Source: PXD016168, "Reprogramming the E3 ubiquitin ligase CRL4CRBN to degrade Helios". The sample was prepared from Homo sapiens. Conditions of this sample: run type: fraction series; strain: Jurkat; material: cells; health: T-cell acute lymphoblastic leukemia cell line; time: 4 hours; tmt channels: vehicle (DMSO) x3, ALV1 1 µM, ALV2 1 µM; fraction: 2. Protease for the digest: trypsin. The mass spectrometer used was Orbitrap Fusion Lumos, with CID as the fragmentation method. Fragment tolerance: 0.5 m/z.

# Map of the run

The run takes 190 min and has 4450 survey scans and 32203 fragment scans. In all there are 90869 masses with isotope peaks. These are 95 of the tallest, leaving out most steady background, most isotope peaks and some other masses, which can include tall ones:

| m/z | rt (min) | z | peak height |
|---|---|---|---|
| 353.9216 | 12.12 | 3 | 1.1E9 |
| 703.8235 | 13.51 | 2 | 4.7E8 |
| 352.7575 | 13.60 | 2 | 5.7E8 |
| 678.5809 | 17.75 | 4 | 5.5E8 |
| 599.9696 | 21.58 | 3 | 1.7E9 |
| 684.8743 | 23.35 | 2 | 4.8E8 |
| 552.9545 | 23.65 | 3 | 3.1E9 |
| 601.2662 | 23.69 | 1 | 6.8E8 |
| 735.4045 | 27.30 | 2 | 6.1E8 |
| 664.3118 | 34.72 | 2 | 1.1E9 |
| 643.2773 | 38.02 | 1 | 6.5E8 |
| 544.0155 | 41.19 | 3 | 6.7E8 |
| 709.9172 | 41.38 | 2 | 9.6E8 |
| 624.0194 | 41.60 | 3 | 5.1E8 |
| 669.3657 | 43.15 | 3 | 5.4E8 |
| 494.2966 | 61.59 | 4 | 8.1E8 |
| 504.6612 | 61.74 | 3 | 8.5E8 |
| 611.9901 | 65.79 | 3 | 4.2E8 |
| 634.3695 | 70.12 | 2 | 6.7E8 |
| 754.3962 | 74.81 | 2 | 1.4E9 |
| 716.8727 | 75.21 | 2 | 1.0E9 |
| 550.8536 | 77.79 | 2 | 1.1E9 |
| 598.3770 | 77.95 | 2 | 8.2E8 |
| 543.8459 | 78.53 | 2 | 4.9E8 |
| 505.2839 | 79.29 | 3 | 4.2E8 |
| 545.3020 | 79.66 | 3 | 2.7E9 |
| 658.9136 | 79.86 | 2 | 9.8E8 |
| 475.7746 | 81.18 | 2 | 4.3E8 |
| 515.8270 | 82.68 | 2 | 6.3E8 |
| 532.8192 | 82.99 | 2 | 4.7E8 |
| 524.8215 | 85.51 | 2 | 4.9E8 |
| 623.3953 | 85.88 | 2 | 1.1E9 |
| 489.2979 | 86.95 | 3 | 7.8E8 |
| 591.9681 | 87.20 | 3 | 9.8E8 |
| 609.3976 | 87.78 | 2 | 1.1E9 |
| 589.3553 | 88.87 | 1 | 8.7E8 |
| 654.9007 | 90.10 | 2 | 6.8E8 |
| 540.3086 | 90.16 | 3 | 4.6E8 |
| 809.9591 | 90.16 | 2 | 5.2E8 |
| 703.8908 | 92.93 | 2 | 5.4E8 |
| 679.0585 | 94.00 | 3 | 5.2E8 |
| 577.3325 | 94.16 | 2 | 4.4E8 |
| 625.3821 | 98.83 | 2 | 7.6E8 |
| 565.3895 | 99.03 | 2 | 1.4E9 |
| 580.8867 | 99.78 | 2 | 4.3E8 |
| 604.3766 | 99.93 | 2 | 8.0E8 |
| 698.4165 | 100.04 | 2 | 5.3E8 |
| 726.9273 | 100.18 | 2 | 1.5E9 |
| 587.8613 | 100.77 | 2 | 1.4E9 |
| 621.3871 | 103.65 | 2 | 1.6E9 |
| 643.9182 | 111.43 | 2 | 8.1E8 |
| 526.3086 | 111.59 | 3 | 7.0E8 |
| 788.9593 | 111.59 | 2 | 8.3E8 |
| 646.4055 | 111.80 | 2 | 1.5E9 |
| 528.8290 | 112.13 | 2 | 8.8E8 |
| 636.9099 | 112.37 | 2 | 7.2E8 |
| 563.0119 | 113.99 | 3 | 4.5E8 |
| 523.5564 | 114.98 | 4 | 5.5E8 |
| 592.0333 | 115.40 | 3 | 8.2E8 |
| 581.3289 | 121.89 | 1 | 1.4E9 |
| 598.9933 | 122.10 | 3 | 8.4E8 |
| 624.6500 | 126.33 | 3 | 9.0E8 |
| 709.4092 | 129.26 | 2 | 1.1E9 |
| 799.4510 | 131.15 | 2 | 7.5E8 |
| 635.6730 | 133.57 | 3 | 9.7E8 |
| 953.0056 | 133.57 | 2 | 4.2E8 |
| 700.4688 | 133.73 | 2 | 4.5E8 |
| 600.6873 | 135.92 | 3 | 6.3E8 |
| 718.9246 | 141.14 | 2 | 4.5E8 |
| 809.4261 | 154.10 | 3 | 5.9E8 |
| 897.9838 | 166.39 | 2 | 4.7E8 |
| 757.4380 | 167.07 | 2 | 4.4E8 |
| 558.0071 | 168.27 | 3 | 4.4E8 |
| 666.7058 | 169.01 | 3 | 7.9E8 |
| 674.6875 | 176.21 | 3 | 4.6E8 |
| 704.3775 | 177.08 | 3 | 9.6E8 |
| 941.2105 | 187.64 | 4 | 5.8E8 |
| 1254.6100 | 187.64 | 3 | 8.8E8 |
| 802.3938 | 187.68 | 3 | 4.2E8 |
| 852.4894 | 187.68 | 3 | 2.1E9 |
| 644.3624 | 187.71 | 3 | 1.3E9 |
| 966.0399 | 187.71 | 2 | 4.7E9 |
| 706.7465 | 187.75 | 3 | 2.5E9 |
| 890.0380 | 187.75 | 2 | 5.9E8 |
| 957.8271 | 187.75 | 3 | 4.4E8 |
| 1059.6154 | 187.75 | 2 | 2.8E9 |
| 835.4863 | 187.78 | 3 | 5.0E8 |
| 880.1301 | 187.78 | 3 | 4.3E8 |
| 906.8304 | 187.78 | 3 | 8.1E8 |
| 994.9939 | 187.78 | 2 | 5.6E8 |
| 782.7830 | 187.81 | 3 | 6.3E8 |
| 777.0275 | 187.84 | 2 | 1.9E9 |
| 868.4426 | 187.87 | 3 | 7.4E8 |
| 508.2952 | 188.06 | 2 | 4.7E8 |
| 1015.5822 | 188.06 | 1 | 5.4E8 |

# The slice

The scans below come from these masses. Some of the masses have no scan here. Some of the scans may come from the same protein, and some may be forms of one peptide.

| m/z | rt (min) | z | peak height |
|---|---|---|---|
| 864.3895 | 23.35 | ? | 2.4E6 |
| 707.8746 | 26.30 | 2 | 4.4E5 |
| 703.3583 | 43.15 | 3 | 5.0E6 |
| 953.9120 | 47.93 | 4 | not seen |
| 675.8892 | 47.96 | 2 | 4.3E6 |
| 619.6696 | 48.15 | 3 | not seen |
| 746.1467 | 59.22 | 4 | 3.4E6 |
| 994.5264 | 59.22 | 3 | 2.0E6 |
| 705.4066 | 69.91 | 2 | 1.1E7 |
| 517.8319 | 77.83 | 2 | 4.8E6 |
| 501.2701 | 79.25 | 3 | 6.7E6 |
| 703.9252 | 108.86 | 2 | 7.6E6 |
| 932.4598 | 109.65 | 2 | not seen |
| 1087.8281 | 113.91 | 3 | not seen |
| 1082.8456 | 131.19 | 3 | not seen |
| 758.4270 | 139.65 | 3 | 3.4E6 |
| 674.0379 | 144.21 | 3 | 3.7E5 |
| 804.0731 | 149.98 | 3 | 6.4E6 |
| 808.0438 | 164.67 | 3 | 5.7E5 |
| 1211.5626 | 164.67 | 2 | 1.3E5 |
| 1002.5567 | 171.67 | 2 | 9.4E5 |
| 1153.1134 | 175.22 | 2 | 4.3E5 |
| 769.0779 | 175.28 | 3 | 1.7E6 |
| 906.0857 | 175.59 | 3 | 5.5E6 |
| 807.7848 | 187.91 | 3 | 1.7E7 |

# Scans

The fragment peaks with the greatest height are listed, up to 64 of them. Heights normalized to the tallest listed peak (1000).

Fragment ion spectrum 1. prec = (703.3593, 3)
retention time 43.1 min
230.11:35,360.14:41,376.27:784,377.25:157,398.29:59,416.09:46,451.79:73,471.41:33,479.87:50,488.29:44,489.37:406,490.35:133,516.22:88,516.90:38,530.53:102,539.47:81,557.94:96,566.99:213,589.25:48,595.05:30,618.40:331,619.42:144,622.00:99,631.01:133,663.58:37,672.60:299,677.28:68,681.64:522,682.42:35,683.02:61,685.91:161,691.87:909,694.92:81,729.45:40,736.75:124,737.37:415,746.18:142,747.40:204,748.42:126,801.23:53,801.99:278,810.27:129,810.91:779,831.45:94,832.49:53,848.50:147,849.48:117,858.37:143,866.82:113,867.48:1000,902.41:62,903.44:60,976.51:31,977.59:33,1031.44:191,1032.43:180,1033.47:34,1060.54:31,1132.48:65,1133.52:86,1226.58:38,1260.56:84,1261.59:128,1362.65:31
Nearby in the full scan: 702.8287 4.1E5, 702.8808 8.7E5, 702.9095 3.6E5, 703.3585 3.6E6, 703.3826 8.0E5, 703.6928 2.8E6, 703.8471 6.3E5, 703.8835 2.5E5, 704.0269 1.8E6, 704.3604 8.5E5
Fragment matches:
m/z 376.27: y1
m/z 489.37: y2
m/z 618.40: y3
m/z 747.40: y4
m/z 848.50: y5
m/z 976.51: y6
m/z 539.47: y7²⁺
m/z 398.29: b2
m/z 902.41: b7
m/z 451.79: b7²⁺
m/z 1031.44: b8
m/z 516.22: b8²⁺
m/z 1132.48: b9
m/z 566.99: b9²⁺
m/z 1260.56: b10
m/z 681.64: b11²⁺
m/z 746.18: b12²⁺
m/z 810.27: b13²⁺
m/z 866.82: b14²⁺
m/z 471.41: y2-H2O
m/z 729.45: y4-H2O
m/z 1060.54: y7-NH3
m/z 530.53: y7-H2O²⁺
m/z 694.92: y10-H2O²⁺
m/z 557.94: b9-H2O²⁺
m/z 622.00: b10-H2O²⁺
m/z 672.60: b11-H2O²⁺
m/z 736.75: b12-H2O²⁺
m/z 631.01: b10²⁺ or y9-NH3²⁺
m/z 831.45: b6 or y5-NH3
m/z 858.37: b14-H2O²⁺ or b14-NH3²⁺
m/z 377.25: y1 M+1
m/z 490.35: y2 M+1
m/z 619.42: y3 M+1
m/z 748.42: y4 M+1
Ranking:
1. (tmt)-PASGC(cam)EAETQTEELK(tmt) (firm, 99%)
Protein: Cation-independent mannose-6-phosphate receptor (IGF2R, P11717)

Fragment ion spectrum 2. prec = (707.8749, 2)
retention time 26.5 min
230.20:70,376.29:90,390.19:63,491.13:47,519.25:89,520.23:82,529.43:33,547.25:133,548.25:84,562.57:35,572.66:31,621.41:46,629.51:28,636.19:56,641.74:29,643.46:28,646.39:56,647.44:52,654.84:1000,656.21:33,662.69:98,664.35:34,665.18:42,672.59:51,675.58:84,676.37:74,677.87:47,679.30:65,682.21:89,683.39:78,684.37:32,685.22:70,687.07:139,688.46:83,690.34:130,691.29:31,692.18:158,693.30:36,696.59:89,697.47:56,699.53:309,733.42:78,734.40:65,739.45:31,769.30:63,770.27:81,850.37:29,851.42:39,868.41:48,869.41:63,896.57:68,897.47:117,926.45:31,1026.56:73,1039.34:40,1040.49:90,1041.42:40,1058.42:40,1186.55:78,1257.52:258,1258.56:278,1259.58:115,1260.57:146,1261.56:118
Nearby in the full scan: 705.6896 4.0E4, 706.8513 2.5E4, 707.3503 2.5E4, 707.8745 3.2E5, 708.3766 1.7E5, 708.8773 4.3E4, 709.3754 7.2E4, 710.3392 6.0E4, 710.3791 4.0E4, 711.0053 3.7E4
Fragment matches:
m/z 376.29: y1
m/z 547.25: y3
m/z 646.39: y4
m/z 733.42: y5
m/z 896.57: y6
m/z 390.19: b1
m/z 519.25: b2
m/z 682.21: b3
m/z 769.30: b4
m/z 868.41: b5
m/z 1039.34: b7
m/z 664.35: b3-H2O
m/z 850.37: b5-H2O
m/z 491.13: a2
Ranking:
1. (tmt)-C(cam)EYSVGNK(tmt) (firm, 99%)
Protein: BCL-6 corepressor (BCOR, Q6W2J9)

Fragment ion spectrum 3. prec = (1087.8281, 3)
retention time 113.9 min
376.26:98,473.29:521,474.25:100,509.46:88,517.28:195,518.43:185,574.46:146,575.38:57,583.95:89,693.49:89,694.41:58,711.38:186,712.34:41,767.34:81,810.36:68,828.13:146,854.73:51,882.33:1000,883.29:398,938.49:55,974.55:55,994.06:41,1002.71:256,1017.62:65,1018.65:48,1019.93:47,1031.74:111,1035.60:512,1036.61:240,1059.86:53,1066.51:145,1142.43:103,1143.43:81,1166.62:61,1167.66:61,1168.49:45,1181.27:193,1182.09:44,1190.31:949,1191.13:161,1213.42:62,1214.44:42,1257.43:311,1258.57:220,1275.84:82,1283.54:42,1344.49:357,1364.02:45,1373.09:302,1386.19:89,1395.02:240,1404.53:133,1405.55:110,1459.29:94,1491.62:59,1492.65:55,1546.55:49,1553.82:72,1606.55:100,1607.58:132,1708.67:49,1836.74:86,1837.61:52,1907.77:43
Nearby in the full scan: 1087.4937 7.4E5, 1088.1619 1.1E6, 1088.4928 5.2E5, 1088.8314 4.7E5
Fragment matches:
m/z 376.26: y1
m/z 473.29: y2
m/z 574.46: y3
m/z 711.38: y4
m/z 810.36: y5
m/z 938.49: y6
m/z 1035.60: y7
m/z 1166.62: y8
m/z 583.95: y8²⁺
m/z 1553.82: y11
m/z 828.13: y12²⁺
m/z 1002.71: y15²⁺
m/z 1059.86: y16²⁺
m/z 1190.31: y18²⁺
m/z 1373.09: y21²⁺
m/z 517.28: b3
m/z 767.34: b5
m/z 882.33: b6
m/z 1142.43: b8
m/z 1257.43: b9
m/z 1404.53: b10
m/z 1491.62: b11
m/z 1606.55: b12
m/z 1836.74: b14
m/z 1275.84: b20²⁺
m/z 1344.49: b21²⁺
m/z 1395.02: b22²⁺
m/z 693.49: y4-H2O
m/z 1017.62: y7-H2O
m/z 974.55: b15-H2O²⁺
m/z 474.25: y2 M+1
m/z 575.38: y3 M+1
m/z 712.34: y4 M+1
m/z 883.29: b6 M+1
m/z 1018.65: y7-H2O M+1
m/z 1036.61: y7 M+1
m/z 1143.43: b8 M+1
m/z 1258.57: b9 M+1
m/z 1405.55: b10 M+1
m/z 1492.65: b11 M+1
m/z 1837.61: b14 M+1
Ranking:
1. (tmt)-DGDSYDPYDFSDTEEEMPQVHTPK(tmt) picked at isotope +1 (firm, 99%)
Protein: DNA replication licensing factor MCM3 (MCM3, P25205)

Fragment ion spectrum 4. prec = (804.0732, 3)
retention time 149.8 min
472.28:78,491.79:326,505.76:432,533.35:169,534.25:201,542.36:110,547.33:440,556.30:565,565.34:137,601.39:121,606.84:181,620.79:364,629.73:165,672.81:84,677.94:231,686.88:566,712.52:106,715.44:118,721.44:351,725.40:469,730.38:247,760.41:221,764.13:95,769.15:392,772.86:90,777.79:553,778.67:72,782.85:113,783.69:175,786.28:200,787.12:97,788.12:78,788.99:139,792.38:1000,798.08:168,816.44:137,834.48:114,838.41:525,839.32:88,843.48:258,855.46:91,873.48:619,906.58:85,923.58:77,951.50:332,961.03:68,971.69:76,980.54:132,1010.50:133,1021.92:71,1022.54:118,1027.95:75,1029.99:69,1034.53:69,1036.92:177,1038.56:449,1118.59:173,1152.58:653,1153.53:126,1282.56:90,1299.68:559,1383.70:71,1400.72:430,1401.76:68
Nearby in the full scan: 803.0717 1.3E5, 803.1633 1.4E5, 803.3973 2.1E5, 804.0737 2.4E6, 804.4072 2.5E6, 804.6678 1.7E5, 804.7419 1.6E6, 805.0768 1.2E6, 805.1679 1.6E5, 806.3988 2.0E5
Fragment matches:
m/z 565.34: y4
m/z 725.40: y5
m/z 838.41: y6
m/z 951.50: y7
m/z 1038.56: y8
m/z 1152.58: y9
m/z 1299.68: y10
m/z 1400.72: y11
m/z 769.15: y12²⁺
m/z 1034.53: y17²⁺
m/z 472.28: b2
m/z 601.39: b3
m/z 715.44: b4
m/z 816.44: b5
m/z 873.48: b6
m/z 1010.50: b7
m/z 505.76: b7²⁺
m/z 556.30: b8²⁺
m/z 629.73: b9²⁺
m/z 686.88: b10²⁺
m/z 730.38: b11²⁺
m/z 843.48: b13²⁺
m/z 923.58: b14²⁺
m/z 980.54: b15²⁺
m/z 1036.92: b16²⁺
m/z 1118.59: b17²⁺
m/z 547.33: y4-H2O
m/z 1383.70: y11-NH3
m/z 760.41: y12-H2O²⁺
m/z 788.99: y13-H2O²⁺
m/z 961.03: y16-H2O²⁺
m/z 855.46: b6-H2O
m/z 620.79: b9-H2O²⁺
m/z 677.94: b10-H2O²⁺
m/z 721.44: b11-H2O²⁺
m/z 834.48: b13-H2O²⁺
m/z 971.69: b15-H2O²⁺
m/z 1027.95: b16-H2O²⁺
m/z 839.32: y6 M+1
m/z 1153.53: y9 M+1
m/z 1401.76: y11 M+1
Ranking:
1. (tmt)-IEENTGHTFNSLLC(cam)NLYR (firm, 99%)
Protein: Alpha-ketoglutarate-dependent dioxygenase alkB homolog 3 (ALKBH3, Q96Q83)

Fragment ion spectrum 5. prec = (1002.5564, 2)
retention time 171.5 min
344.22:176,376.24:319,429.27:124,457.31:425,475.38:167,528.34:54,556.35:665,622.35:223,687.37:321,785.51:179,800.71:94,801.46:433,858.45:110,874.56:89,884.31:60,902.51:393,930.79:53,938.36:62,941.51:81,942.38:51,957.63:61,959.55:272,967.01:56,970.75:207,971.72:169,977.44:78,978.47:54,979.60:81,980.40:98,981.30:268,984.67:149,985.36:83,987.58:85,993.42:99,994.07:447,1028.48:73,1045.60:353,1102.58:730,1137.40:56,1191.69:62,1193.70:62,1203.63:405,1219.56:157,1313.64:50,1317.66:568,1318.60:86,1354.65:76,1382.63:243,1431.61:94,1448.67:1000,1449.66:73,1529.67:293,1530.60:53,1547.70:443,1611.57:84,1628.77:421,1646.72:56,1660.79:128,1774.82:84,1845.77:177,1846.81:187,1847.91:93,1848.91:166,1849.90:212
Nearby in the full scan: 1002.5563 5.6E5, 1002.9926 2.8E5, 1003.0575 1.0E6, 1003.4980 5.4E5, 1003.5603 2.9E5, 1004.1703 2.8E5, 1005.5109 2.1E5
Fragment matches:
m/z 376.24: y1
m/z 475.38: y2
m/z 622.35: y3
m/z 785.51: y4
m/z 1045.60: y6
m/z 1102.58: y7
m/z 1203.63: y8
m/z 1317.66: y9
m/z 1448.67: y10
m/z 1547.70: y11
m/z 1660.79: y12
m/z 344.22: b1
m/z 457.31: b2
m/z 556.35: b3
m/z 687.37: b4
m/z 801.46: b5
m/z 902.51: b6
m/z 959.55: b7
m/z 1219.56: b9
m/z 1382.63: b10
m/z 1529.67: b11
m/z 1628.77: b12
m/z 1431.61: y10-NH3
m/z 884.31: b6-H2O
m/z 941.51: b7-H2O
m/z 429.27: a2
m/z 528.34: a3
m/z 1191.69: a9
m/z 1354.65: a10
m/z 993.42: p-H2O²⁺
m/z 1318.60: y9 M+1
m/z 1449.66: y10 M+1
m/z 1530.60: b11 M+1
Ranking:
1. (tmt)-NLVMNTGPYYFVK(tmt) (firm, 99%)
Protein: Ribonuclease P protein subunit p40 (RPP40, O75818)

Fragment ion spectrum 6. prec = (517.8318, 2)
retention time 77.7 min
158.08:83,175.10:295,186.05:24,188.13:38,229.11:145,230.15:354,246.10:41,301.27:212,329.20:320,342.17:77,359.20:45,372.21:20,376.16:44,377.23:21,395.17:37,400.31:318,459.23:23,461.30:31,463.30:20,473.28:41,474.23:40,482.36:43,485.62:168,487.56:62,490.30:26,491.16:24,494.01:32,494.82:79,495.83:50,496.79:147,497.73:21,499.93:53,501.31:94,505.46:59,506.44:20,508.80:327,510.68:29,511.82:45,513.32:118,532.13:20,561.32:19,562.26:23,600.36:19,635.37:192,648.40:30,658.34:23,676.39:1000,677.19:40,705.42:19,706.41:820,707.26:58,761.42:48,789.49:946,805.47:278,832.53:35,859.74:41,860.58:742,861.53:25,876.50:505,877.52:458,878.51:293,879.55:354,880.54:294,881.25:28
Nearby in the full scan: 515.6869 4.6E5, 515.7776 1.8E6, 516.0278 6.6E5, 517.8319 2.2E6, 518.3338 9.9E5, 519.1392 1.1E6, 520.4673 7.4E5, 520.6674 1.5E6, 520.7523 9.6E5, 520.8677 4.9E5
Fragment matches:
m/z 175.10: y1
m/z 246.10: y2
m/z 359.20: y3
m/z 635.37: y5
m/z 706.41: y6
m/z 329.20: b1
m/z 400.31: b2
m/z 513.32: b3
m/z 676.39: b4
m/z 789.49: b5
m/z 860.58: b6
m/z 158.08: y1-NH3
m/z 229.11: y2-NH3
m/z 342.17: y3-NH3
m/z 658.34: b4-H2O
m/z 301.27: a1
m/z 372.21: a2
m/z 648.40: a4
m/z 832.53: a6
m/z 508.80: p-H2O²⁺
m/z 677.19: b4 M+1
m/z 707.26: y6 M+1
m/z 861.53: b6 M+1
Ranking:
1. (tmt)-VALYIAR (firm, 99%)
Protein: Acetoacetyl-CoA synthetase (AACS, Q86V21)

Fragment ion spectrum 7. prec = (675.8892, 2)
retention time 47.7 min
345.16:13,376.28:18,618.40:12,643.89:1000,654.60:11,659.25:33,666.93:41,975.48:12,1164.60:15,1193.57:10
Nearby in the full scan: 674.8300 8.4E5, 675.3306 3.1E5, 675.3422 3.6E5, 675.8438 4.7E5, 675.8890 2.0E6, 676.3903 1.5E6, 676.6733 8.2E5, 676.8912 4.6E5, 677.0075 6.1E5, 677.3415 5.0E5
Fragment matches:
m/z 376.28: y1
m/z 618.40: y3
m/z 345.16: b1
m/z 975.48: b6
m/z 666.93: p-H2O²⁺
Ranking:
1. (tmt)-DQM(ox)ILEK(tmt) (good, 85%)
2. something unlisted (speculative, 15%)
Protein: Protein FAM76A (FAM76A, Q8TAV0) (or a close relative)

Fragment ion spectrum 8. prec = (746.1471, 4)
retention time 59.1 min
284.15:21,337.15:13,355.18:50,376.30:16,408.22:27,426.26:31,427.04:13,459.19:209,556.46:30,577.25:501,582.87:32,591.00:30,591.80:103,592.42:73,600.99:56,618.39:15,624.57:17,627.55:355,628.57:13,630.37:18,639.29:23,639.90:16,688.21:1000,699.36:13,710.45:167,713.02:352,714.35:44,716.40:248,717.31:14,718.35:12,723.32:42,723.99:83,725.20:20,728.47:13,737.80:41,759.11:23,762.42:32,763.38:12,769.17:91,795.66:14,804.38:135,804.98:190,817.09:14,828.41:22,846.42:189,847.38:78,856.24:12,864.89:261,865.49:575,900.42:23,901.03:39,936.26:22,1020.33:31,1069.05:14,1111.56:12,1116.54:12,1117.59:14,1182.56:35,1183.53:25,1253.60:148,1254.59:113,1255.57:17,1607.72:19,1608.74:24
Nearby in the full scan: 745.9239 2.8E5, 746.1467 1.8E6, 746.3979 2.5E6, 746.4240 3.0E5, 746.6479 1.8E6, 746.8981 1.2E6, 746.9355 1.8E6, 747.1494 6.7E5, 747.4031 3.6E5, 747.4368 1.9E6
Fragment matches:
m/z 591.00: y8²⁺
m/z 639.29: y9²⁺
m/z 688.21: y10²⁺
m/z 723.32: y11²⁺
m/z 759.11: y12²⁺
m/z 864.89: y14²⁺
m/z 577.25: y14³⁺
m/z 900.42: y15²⁺
m/z 600.99: y15³⁺
m/z 936.26: y16²⁺
m/z 1020.33: y18²⁺
m/z 713.02: y19³⁺
m/z 846.42: b6
m/z 556.46: b9²⁺
m/z 591.80: b10²⁺
m/z 1253.60: b11
m/z 627.55: b11²⁺
m/z 769.17: b14²⁺
m/z 804.38: b15²⁺
m/z 828.41: b6-H2O
m/z 847.38: b6 M+1
m/z 1254.59: b11 M+1
Ranking:
1. (tmt)-EEAASEPPAAAPDAAPPPPDRPIEK(tmt) (firm, 99%)
Protein: Protein CASC3 (CASC3, O15234)

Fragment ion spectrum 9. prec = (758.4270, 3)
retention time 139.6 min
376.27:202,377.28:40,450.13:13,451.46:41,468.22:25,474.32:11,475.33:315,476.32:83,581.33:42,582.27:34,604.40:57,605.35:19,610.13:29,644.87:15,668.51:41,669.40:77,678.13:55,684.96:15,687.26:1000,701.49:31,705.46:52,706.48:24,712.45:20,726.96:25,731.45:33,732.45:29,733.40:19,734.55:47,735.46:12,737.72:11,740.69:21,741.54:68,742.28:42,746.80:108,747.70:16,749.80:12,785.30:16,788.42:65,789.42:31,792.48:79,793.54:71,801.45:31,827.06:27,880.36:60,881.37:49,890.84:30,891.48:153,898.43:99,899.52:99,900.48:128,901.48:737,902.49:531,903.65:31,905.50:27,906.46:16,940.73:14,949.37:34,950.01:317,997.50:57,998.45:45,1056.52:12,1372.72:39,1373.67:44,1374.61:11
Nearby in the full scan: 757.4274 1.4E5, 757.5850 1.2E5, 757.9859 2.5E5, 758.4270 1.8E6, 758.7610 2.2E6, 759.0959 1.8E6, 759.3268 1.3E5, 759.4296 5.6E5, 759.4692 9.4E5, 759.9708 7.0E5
Fragment matches:
m/z 376.27: y1
m/z 475.33: y2
m/z 604.40: y3
m/z 705.46: y4
m/z 792.48: y5
m/z 905.50: y6
m/z 1372.72: y11
m/z 687.26: y11²⁺
m/z 731.45: b5
m/z 788.42: b6
m/z 901.48: b7
m/z 741.54: b13²⁺
m/z 377.28: y1 M+1
m/z 476.32: y2 M+1
m/z 605.35: y3 M+1
m/z 706.48: y4 M+1
m/z 789.42: b6 M+1
m/z 902.49: b7 M+1
m/z 906.46: y6 M+1
Ranking:
1. (tmt)-AETSLGIPGPSEISTEVK(tmt) (firm, 99%)
Protein: Protein FAM114A2 (FAM114A2, Q9NRY5)

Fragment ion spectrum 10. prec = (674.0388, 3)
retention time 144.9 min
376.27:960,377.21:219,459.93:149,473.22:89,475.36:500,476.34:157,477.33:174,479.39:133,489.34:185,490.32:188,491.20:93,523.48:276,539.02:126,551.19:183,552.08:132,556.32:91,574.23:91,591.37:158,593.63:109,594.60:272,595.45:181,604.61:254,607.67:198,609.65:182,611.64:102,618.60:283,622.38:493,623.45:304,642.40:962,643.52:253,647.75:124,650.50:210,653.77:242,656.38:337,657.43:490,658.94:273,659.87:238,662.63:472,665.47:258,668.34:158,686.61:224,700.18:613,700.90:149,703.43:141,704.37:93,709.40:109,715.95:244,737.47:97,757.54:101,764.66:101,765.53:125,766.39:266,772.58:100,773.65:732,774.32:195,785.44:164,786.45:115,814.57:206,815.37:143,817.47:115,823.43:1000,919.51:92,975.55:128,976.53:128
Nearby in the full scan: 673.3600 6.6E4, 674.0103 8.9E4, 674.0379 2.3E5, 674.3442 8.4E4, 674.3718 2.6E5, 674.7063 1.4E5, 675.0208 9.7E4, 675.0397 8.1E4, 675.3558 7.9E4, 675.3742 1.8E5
Relative to scan 5, this peptide measures about 16.00 Da heavier. Shared peaks include that scan's b3, y1, y2, y3 and y4. Moved by the same mass: scan 5's b4 to 703.43, b5 to 817.47, b7 to 975.55.
Fragment matches:
m/z 376.27: y1
m/z 475.36: y2
m/z 622.38: y3
m/z 785.44: y4
m/z 523.48: y6²⁺
m/z 556.32: b3
m/z 703.43: b4
m/z 817.47: b5
m/z 459.93: b6²⁺
m/z 975.55: b7
m/z 618.60: b9²⁺
m/z 700.18: b10²⁺
m/z 773.65: b11²⁺
m/z 668.34: p-H2O³⁺
m/z 377.21: y1 M+1
m/z 476.34: y2 M+1
Ranking:
1. (tmt)-NLVM(ox)NTGPYYFVK(tmt) (firm, 99%)
Protein: Ribonuclease P protein subunit p40 (RPP40, O75818)

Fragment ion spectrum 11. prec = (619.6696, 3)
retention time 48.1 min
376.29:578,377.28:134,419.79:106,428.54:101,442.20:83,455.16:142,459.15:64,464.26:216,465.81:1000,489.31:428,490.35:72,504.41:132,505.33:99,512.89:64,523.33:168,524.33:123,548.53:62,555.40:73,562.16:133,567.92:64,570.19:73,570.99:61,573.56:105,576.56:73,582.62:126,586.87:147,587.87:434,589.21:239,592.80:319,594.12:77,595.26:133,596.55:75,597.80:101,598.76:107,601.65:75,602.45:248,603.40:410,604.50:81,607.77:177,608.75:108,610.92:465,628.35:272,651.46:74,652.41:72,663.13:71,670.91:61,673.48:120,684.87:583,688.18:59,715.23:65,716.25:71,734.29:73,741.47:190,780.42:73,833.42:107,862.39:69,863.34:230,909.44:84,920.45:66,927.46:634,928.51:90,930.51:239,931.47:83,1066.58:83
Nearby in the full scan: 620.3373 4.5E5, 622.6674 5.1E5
Fragment matches:
m/z 376.29: y1
m/z 489.31: y2
m/z 602.45: y3
m/z 673.48: y4
m/z 833.42: y5
m/z 930.51: y6
m/z 465.81: y6²⁺
m/z 927.46: b7
m/z 464.26: b7²⁺
m/z 512.89: b8²⁺
m/z 592.80: b9²⁺
m/z 628.35: b10²⁺
m/z 684.87: b11²⁺
m/z 741.47: b12²⁺
m/z 419.79: b6-H2O²⁺
m/z 909.44: b7-H2O
m/z 377.28: y1 M+1
m/z 490.35: y2 M+1
m/z 928.51: b7 M+1
m/z 931.47: y6 M+1
Ranking:
1. (tmt)-TGHDDTAPC(cam)AILK(tmt) (good, 95%)
Protein: Unconventional myosin-IXa (MYO9A, B2RTY4)

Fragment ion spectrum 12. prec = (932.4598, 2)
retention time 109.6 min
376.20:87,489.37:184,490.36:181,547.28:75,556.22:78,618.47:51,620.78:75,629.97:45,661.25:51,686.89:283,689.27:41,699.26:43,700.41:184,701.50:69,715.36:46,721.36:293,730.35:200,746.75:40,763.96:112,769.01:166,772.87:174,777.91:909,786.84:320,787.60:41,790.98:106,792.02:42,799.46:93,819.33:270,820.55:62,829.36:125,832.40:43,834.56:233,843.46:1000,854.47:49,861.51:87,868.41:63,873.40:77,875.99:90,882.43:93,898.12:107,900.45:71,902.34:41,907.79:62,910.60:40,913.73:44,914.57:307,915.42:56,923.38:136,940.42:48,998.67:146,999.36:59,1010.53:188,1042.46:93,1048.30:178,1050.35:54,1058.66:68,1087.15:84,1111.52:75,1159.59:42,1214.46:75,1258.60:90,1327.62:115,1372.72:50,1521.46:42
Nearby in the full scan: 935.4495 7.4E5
Relative to scan 4, the neutral mass is about 546.29 Da lighter. The peaks in common include that scan's b4, b6, b7, b10²⁺, b11²⁺ and b13²⁺. Moved by the same mass: that scan's y11 to 854.47 (y7 here).
Fragment matches:
m/z 854.47: y7
m/z 1048.30: y9
m/z 715.36: b4
m/z 873.40: b6
m/z 1010.53: b7
m/z 1111.52: b8
m/z 1258.60: b9
m/z 1372.72: b10
m/z 686.89: b10²⁺
m/z 730.35: b11²⁺
m/z 786.84: b12²⁺
m/z 843.46: b13²⁺
m/z 799.46: b5-NH3
m/z 777.91: b12-H2O²⁺
m/z 923.38: p-H2O²⁺
Ranking:
1. (tmt)-IEENTGHTFNSLLC(cam) (firm, 99%)
Protein: Alpha-ketoglutarate-dependent dioxygenase alkB homolog 3 (ALKBH3, Q96Q83)

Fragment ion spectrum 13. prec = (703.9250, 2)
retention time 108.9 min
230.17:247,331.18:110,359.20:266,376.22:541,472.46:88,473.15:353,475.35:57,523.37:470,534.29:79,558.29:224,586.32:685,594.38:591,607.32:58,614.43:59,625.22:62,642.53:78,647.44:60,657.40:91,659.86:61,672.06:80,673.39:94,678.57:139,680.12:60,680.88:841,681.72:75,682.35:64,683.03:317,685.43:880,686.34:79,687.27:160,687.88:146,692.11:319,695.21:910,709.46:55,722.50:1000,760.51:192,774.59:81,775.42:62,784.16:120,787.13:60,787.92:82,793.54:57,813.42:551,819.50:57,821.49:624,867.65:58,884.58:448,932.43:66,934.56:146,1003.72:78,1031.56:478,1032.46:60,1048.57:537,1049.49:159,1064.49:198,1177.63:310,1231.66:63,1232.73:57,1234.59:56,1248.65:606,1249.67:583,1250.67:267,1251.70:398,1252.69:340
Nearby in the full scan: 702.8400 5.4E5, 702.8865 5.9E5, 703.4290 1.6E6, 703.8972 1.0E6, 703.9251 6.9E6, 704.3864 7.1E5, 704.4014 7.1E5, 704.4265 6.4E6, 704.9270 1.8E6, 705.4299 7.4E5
Fragment matches:
m/z 376.22: y1
m/z 523.37: y2
m/z 594.38: y3
m/z 722.50: y4
m/z 821.49: y5
m/z 934.56: y6
m/z 1048.57: y7
m/z 359.20: b1
m/z 473.15: b2
m/z 586.32: b3
m/z 685.43: b4
m/z 813.42: b5
m/z 884.58: b6
m/z 1031.56: b7
m/z 331.18: a1
m/z 558.29: a3
m/z 657.40: a4
m/z 695.21: p-H2O²⁺
m/z 686.34: b4 M+1
m/z 1032.46: b7 M+1
m/z 1049.49: y7 M+1
Ranking:
1. (tmt)-ENLVQAFK(tmt) (firm, 99%)
Protein: ATP synthase subunit s, mitochondrial (DMAC2L, Q99766)

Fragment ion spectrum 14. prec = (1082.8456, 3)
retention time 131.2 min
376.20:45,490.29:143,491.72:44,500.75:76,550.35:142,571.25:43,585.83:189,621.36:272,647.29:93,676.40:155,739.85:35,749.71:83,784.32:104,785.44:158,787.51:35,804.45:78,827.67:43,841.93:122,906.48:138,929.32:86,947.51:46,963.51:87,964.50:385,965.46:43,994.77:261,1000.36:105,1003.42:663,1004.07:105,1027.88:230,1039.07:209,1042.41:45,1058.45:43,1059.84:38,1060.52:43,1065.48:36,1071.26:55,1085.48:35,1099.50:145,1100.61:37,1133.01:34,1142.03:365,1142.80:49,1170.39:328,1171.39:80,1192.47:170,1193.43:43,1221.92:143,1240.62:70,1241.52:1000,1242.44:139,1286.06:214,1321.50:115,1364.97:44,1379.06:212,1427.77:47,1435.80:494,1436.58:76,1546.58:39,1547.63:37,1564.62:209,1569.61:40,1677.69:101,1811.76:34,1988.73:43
Fragment matches:
m/z 376.20: y1
m/z 490.29: y2
m/z 676.40: y3
m/z 804.45: y4
m/z 964.50: y5
m/z 1192.47: y7
m/z 1321.50: y8
m/z 1435.80: y9
m/z 1564.62: y10
m/z 1677.69: y11
m/z 1003.42: y14²⁺
m/z 1039.07: y15²⁺
m/z 647.29: b3
m/z 784.32: b4
m/z 1000.36: b6
m/z 500.75: b6²⁺
m/z 1099.50: b7
m/z 550.35: b7²⁺
m/z 1170.39: b8
m/z 585.83: b8²⁺
m/z 1241.52: b9
m/z 621.36: b9²⁺
m/z 749.71: b11²⁺
m/z 1569.61: b12
m/z 785.44: b12²⁺
m/z 841.93: b13²⁺
m/z 1811.76: b14
m/z 906.48: b14²⁺
m/z 963.51: b15²⁺
m/z 1027.88: b16²⁺
m/z 1085.48: b17²⁺
m/z 1142.03: b18²⁺
m/z 1221.92: b19²⁺
m/z 1286.06: b20²⁺
m/z 1379.06: b21²⁺
m/z 787.51: y4-NH3
m/z 1060.52: y6-NH3
m/z 1546.58: y10-H2O
m/z 1065.48: y16-H2O²⁺
m/z 1133.01: b18-H2O²⁺
m/z 994.77: y14-H2O²⁺ or y14-NH3²⁺
m/z 965.46: y5 M+1
m/z 1100.61: b7 M+1
m/z 1171.39: b8 M+1
m/z 1193.43: y7 M+1
m/z 1242.44: b9 M+1
Ranking:
1. (tmt)-C(cam)WAHSEVAAPC(cam)ALENEDIC(cam)QWNK(tmt) (firm, 99%)
Protein: GPI alpha-1,4-mannosyltransferase I, stabilizing subunit (PIGX, Q8TBF5)

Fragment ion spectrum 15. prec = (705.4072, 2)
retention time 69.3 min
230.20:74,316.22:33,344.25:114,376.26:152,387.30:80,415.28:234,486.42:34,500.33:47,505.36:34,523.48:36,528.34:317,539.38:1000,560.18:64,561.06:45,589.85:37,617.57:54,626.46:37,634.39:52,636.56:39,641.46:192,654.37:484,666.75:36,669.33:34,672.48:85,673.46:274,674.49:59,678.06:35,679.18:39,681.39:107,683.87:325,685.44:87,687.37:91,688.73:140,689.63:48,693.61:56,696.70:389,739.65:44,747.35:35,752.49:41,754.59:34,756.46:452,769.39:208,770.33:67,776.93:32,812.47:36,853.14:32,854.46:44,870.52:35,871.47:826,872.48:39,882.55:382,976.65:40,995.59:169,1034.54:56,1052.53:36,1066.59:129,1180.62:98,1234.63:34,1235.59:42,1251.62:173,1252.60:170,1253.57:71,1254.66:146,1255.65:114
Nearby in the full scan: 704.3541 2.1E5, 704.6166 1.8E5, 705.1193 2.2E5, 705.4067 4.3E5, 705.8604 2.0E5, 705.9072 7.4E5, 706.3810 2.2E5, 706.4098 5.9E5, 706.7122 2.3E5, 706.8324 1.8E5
Fragment matches:
m/z 376.26: y1
m/z 539.38: y2
m/z 654.37: y3
m/z 769.39: y4
m/z 882.55: y5
m/z 995.59: y6
m/z 1066.59: y7
m/z 344.25: b1
m/z 415.28: b2
m/z 528.34: b3
m/z 641.46: b4
m/z 756.46: b5
m/z 871.47: b6
m/z 1034.54: b7
m/z 854.46: b6-NH3
m/z 316.22: a1
m/z 387.30: a2
m/z 500.33: a3
m/z 696.70: p-H2O²⁺
m/z 770.33: y4 M+1
m/z 872.48: b6 M+1
Ranking:
1. (tmt)-NAIIDDYK(tmt) (firm, 99%)
Protein: MAP kinase-activated protein kinase 2 (MAPKAPK2, P49137)

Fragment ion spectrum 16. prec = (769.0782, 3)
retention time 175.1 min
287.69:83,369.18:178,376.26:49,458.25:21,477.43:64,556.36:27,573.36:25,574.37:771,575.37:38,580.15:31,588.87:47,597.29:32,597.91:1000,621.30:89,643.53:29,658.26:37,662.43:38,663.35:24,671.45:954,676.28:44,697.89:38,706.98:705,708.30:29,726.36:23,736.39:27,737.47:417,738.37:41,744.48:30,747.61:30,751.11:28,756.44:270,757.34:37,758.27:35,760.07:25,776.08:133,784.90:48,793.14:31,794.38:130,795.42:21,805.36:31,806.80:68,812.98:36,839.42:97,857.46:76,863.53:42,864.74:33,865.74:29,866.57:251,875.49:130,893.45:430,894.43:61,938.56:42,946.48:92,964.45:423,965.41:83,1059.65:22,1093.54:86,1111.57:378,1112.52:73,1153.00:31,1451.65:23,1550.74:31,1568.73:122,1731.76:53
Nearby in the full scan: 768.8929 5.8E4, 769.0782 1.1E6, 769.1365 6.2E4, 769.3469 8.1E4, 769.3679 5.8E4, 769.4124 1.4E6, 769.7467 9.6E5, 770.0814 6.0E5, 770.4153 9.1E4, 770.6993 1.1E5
Fragment matches:
m/z 376.26: y1
m/z 477.43: y2
m/z 574.37: y3
m/z 287.69: y3²⁺
m/z 737.47: y4
m/z 369.18: y4²⁺
m/z 597.91: y9²⁺
m/z 671.45: y10²⁺
m/z 706.98: y11²⁺
m/z 756.44: y12²⁺
m/z 812.98: y13²⁺
m/z 863.53: y14²⁺
m/z 580.15: b5
m/z 794.38: b7
m/z 893.45: b8
m/z 964.45: b9
m/z 1111.57: b10
m/z 1568.73: b15
m/z 784.90: b15²⁺
m/z 1731.76: b16
m/z 866.57: b16²⁺
m/z 588.87: y9-H2O²⁺
m/z 662.43: y10-H2O²⁺
m/z 697.89: y11-H2O²⁺
m/z 875.49: b8-H2O
m/z 946.48: b9-H2O
m/z 1093.54: b10-H2O
m/z 1451.65: b14-H2O
m/z 726.36: b14-H2O²⁺
m/z 1550.74: b15-H2O
m/z 776.08: b15-H2O²⁺
m/z 857.46: b16-H2O²⁺
m/z 575.37: y3 M+1
m/z 738.37: y4 M+1
m/z 795.42: b7 M+1
m/z 894.43: b8 M+1
m/z 965.41: b9 M+1
m/z 1112.52: b10 M+1
Ranking:
1. YSDLTTLVAFPSSSVYPTK(tmt) (firm, 99%)
Protein: DNA replication licensing factor MCM3 (MCM3, P25205)

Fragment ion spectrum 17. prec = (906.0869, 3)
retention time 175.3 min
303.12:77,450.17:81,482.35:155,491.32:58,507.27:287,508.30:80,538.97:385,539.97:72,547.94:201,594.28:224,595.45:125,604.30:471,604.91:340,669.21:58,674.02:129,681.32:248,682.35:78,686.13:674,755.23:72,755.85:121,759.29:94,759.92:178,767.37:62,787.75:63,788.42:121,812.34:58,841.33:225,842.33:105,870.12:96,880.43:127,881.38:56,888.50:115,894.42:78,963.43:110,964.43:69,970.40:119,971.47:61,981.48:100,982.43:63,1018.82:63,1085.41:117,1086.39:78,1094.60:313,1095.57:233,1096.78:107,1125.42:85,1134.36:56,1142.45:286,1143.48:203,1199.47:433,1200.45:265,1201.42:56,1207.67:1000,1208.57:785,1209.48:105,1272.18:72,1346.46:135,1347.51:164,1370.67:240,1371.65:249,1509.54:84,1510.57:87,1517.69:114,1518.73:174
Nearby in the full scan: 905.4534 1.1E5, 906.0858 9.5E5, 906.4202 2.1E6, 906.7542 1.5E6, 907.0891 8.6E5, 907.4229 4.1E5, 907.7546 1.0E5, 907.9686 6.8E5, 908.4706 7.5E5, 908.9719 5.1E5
Fragment matches:
m/z 303.12: y2
m/z 450.17: y3
m/z 507.27: y4
m/z 594.28: y5
m/z 681.32: y6
m/z 841.33: y7
m/z 970.40: y8
m/z 1085.41: y9
m/z 1142.45: y10
m/z 1199.47: y11
m/z 1346.46: y12
m/z 674.02: y12²⁺
m/z 1509.54: y13
m/z 755.23: y13²⁺
m/z 812.34: y14²⁺
m/z 767.37: b5
m/z 880.43: b6
m/z 981.48: b7
m/z 491.32: b7²⁺
m/z 1094.60: b8
m/z 547.94: b8²⁺
m/z 604.30: b9²⁺
m/z 1370.67: b10
m/z 686.13: b10²⁺
m/z 1517.69: b11
m/z 759.29: b11²⁺
m/z 787.75: b12²⁺
m/z 1125.42: y10-NH3
m/z 963.43: b7-H2O
m/z 1207.67: b9 or b20²⁺
m/z 508.30: y4 M+1
m/z 682.35: y6 M+1
m/z 842.33: y7 M+1
m/z 881.38: b6 M+1
m/z 964.43: b7-H2O M+1
m/z 971.47: y8 M+1
m/z 982.43: b7 M+1
m/z 1086.39: y9 M+1
m/z 1095.57: b8 M+1
m/z 1143.48: y10 M+1
m/z 1200.45: y11 M+1
m/z 1371.65: b10 M+1
m/z 1510.57: y13 M+1
Ranking:
1. (tmt)-YSDGDLTLIYFGGDEC(cam)SSGFQR (firm, 99%)
Protein: Cation-independent mannose-6-phosphate receptor (IGF2R, P11717)

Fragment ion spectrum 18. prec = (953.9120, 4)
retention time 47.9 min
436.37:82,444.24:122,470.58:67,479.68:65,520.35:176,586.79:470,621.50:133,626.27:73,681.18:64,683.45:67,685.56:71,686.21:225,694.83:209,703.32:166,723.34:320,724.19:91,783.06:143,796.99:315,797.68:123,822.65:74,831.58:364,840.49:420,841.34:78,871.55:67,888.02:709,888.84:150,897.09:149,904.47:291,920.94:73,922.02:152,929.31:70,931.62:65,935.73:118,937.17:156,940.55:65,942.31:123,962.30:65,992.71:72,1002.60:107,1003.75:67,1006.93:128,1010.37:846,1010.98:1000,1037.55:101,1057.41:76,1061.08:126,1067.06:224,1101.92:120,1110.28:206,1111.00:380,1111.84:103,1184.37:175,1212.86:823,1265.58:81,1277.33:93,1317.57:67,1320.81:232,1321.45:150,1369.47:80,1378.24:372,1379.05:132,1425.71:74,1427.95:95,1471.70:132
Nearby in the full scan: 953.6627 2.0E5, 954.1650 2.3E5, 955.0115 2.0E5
Fragment matches:
m/z 444.24: y4
m/z 703.32: y7
m/z 1265.58: y12
m/z 904.47: y17²⁺
m/z 1010.37: y19²⁺
m/z 1067.06: y20²⁺
m/z 1110.28: y21²⁺
m/z 1184.37: y22²⁺
m/z 1212.86: y23²⁺
m/z 1277.33: y24²⁺
m/z 1320.81: y25²⁺
m/z 1378.24: y26²⁺
m/z 1427.95: y27²⁺
m/z 626.27: b4
m/z 683.45: b5
m/z 871.55: b7
m/z 436.37: b7²⁺
m/z 479.68: b8²⁺
m/z 1057.41: b9
m/z 586.79: b10²⁺
m/z 694.83: b12²⁺
m/z 723.34: b13²⁺
m/z 796.99: b14²⁺
m/z 840.49: b15²⁺
m/z 897.09: b16²⁺
m/z 1317.57: b24²⁺
m/z 1061.08: b29³⁺
m/z 940.55: b8-H2O
Ranking:
1. (tmt)-DSGHGSTSVDSEGFSIPDTGSHC(cam)SSEC(cam)VASTPGDR picked at isotope +1 (firm, 99%)
Protein: Protein PMS2CL (PMS2CL, Q68D20)

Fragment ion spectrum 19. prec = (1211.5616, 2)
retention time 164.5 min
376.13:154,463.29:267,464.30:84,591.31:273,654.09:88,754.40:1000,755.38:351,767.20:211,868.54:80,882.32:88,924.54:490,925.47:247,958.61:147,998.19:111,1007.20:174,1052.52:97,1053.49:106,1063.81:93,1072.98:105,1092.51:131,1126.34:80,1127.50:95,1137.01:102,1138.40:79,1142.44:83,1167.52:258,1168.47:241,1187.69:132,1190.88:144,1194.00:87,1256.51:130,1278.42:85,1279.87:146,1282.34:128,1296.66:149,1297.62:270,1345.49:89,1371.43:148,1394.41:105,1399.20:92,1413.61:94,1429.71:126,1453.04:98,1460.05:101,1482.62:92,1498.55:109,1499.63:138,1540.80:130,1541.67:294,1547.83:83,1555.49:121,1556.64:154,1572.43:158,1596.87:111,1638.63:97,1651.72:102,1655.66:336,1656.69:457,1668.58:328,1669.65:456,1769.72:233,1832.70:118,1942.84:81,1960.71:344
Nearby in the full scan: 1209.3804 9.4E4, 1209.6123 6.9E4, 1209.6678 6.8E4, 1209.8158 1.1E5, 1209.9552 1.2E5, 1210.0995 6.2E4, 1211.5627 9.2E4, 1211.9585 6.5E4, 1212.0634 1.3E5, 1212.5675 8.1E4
Fragment matches:
m/z 376.13: y1
m/z 463.29: y2
m/z 591.31: y3
m/z 754.40: y4
m/z 924.54: y6
m/z 1052.52: y7
m/z 1167.52: y8
m/z 1296.66: y9
m/z 1540.80: y11
m/z 1655.66: y12
m/z 958.61: y14²⁺
m/z 1072.98: y16²⁺
m/z 654.09: b5
m/z 767.20: b6
m/z 882.32: b7
m/z 1126.34: b9
m/z 1498.55: b12
m/z 1555.49: b13
m/z 1668.58: b14
m/z 1638.63: y12-NH3
m/z 464.30: y2 M+1
m/z 755.38: y4 M+1
m/z 925.47: y6 M+1
m/z 1168.47: y8 M+1
Ranking:
1. DYLDFLDDEEDQGIYQSK(tmt) (firm, 99%)
Protein: DNA replication licensing factor MCM3 (MCM3, P25205)

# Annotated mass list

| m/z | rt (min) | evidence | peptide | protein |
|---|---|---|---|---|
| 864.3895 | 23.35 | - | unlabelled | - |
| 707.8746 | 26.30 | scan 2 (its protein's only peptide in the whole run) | (tmt)-C(cam)EYSVGNK(tmt) | BCOR (rests on one peptide) |
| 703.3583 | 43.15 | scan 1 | (tmt)-PASGC(cam)EAETQTEELK(tmt) | IGF2R |
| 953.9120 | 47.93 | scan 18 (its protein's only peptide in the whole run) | (tmt)-DSGHGSTSVDSEGFSIPDTGSHC(cam)SSEC(cam)VASTPGDR picked at isotope +1 | PMS2CL (rests on one peptide) |
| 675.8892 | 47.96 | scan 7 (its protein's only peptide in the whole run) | (tmt)-DQM(ox)ILEK(tmt) | FAM76A (or a close relative) (rests on one peptide) |
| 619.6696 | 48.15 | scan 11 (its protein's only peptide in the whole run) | (tmt)-TGHDDTAPC(cam)AILK(tmt) | MYO9A (rests on one peptide) |
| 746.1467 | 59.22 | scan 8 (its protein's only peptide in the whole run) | (tmt)-EEAASEPPAAAPDAAPPPPDRPIEK(tmt) | CASC3 (rests on one peptide) |
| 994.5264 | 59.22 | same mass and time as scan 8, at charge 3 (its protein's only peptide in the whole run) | (tmt)-EEAASEPPAAAPDAAPPPPDRPIEK(tmt) | CASC3 (rests on one peptide) |
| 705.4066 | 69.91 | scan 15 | (tmt)-NAIIDDYK(tmt) | MAPKAPK2 |
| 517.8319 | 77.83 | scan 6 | (tmt)-VALYIAR | AACS |
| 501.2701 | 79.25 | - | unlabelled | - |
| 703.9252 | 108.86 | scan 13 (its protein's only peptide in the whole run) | (tmt)-ENLVQAFK(tmt) | DMAC2L (rests on one peptide) |
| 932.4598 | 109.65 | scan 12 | (tmt)-IEENTGHTFNSLLC(cam) | ALKBH3 |
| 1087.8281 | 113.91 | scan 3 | (tmt)-DGDSYDPYDFSDTEEEMPQVHTPK(tmt) picked at isotope +1 | MCM3 |
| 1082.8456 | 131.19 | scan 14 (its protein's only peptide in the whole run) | (tmt)-C(cam)WAHSEVAAPC(cam)ALENEDIC(cam)QWNK(tmt) | PIGX (rests on one peptide) |
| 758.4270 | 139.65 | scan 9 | (tmt)-AETSLGIPGPSEISTEVK(tmt) | FAM114A2 |
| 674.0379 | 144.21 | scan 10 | (tmt)-NLVM(ox)NTGPYYFVK(tmt) | RPP40 |
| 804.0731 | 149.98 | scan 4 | (tmt)-IEENTGHTFNSLLC(cam)NLYR | ALKBH3 |
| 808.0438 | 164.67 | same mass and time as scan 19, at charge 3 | DYLDFLDDEEDQGIYQSK(tmt) | MCM3 |
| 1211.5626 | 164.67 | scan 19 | DYLDFLDDEEDQGIYQSK(tmt) | MCM3 |
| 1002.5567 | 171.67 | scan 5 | (tmt)-NLVMNTGPYYFVK(tmt) | RPP40 |
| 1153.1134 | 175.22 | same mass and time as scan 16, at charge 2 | YSDLTTLVAFPSSSVYPTK(tmt) | MCM3 |
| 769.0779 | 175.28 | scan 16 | YSDLTTLVAFPSSSVYPTK(tmt) | MCM3 |
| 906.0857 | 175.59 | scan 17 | (tmt)-YSDGDLTLIYFGGDEC(cam)SSGFQR | IGF2R |
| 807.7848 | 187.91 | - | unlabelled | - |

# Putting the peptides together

- Scans 1 and 17: 2 peptides of Cation-independent mannose-6-phosphate receptor (IGF2R, P11717). These scans cover residues 405-426 and 983-997 of its 2491 residues.
- Scans 3, 16 and 19: 3 peptides of DNA replication licensing factor MCM3 (MCM3, P25205). These scans cover residues 18-35, 159-177 and 701-724 of its 808 residues.
- Scans 4 and 12: 2 peptides of Alpha-ketoglutarate-dependent dioxygenase alkB homolog 3 (ALKBH3, Q96Q83). These scans cover residues 165-182 of its 286 residues.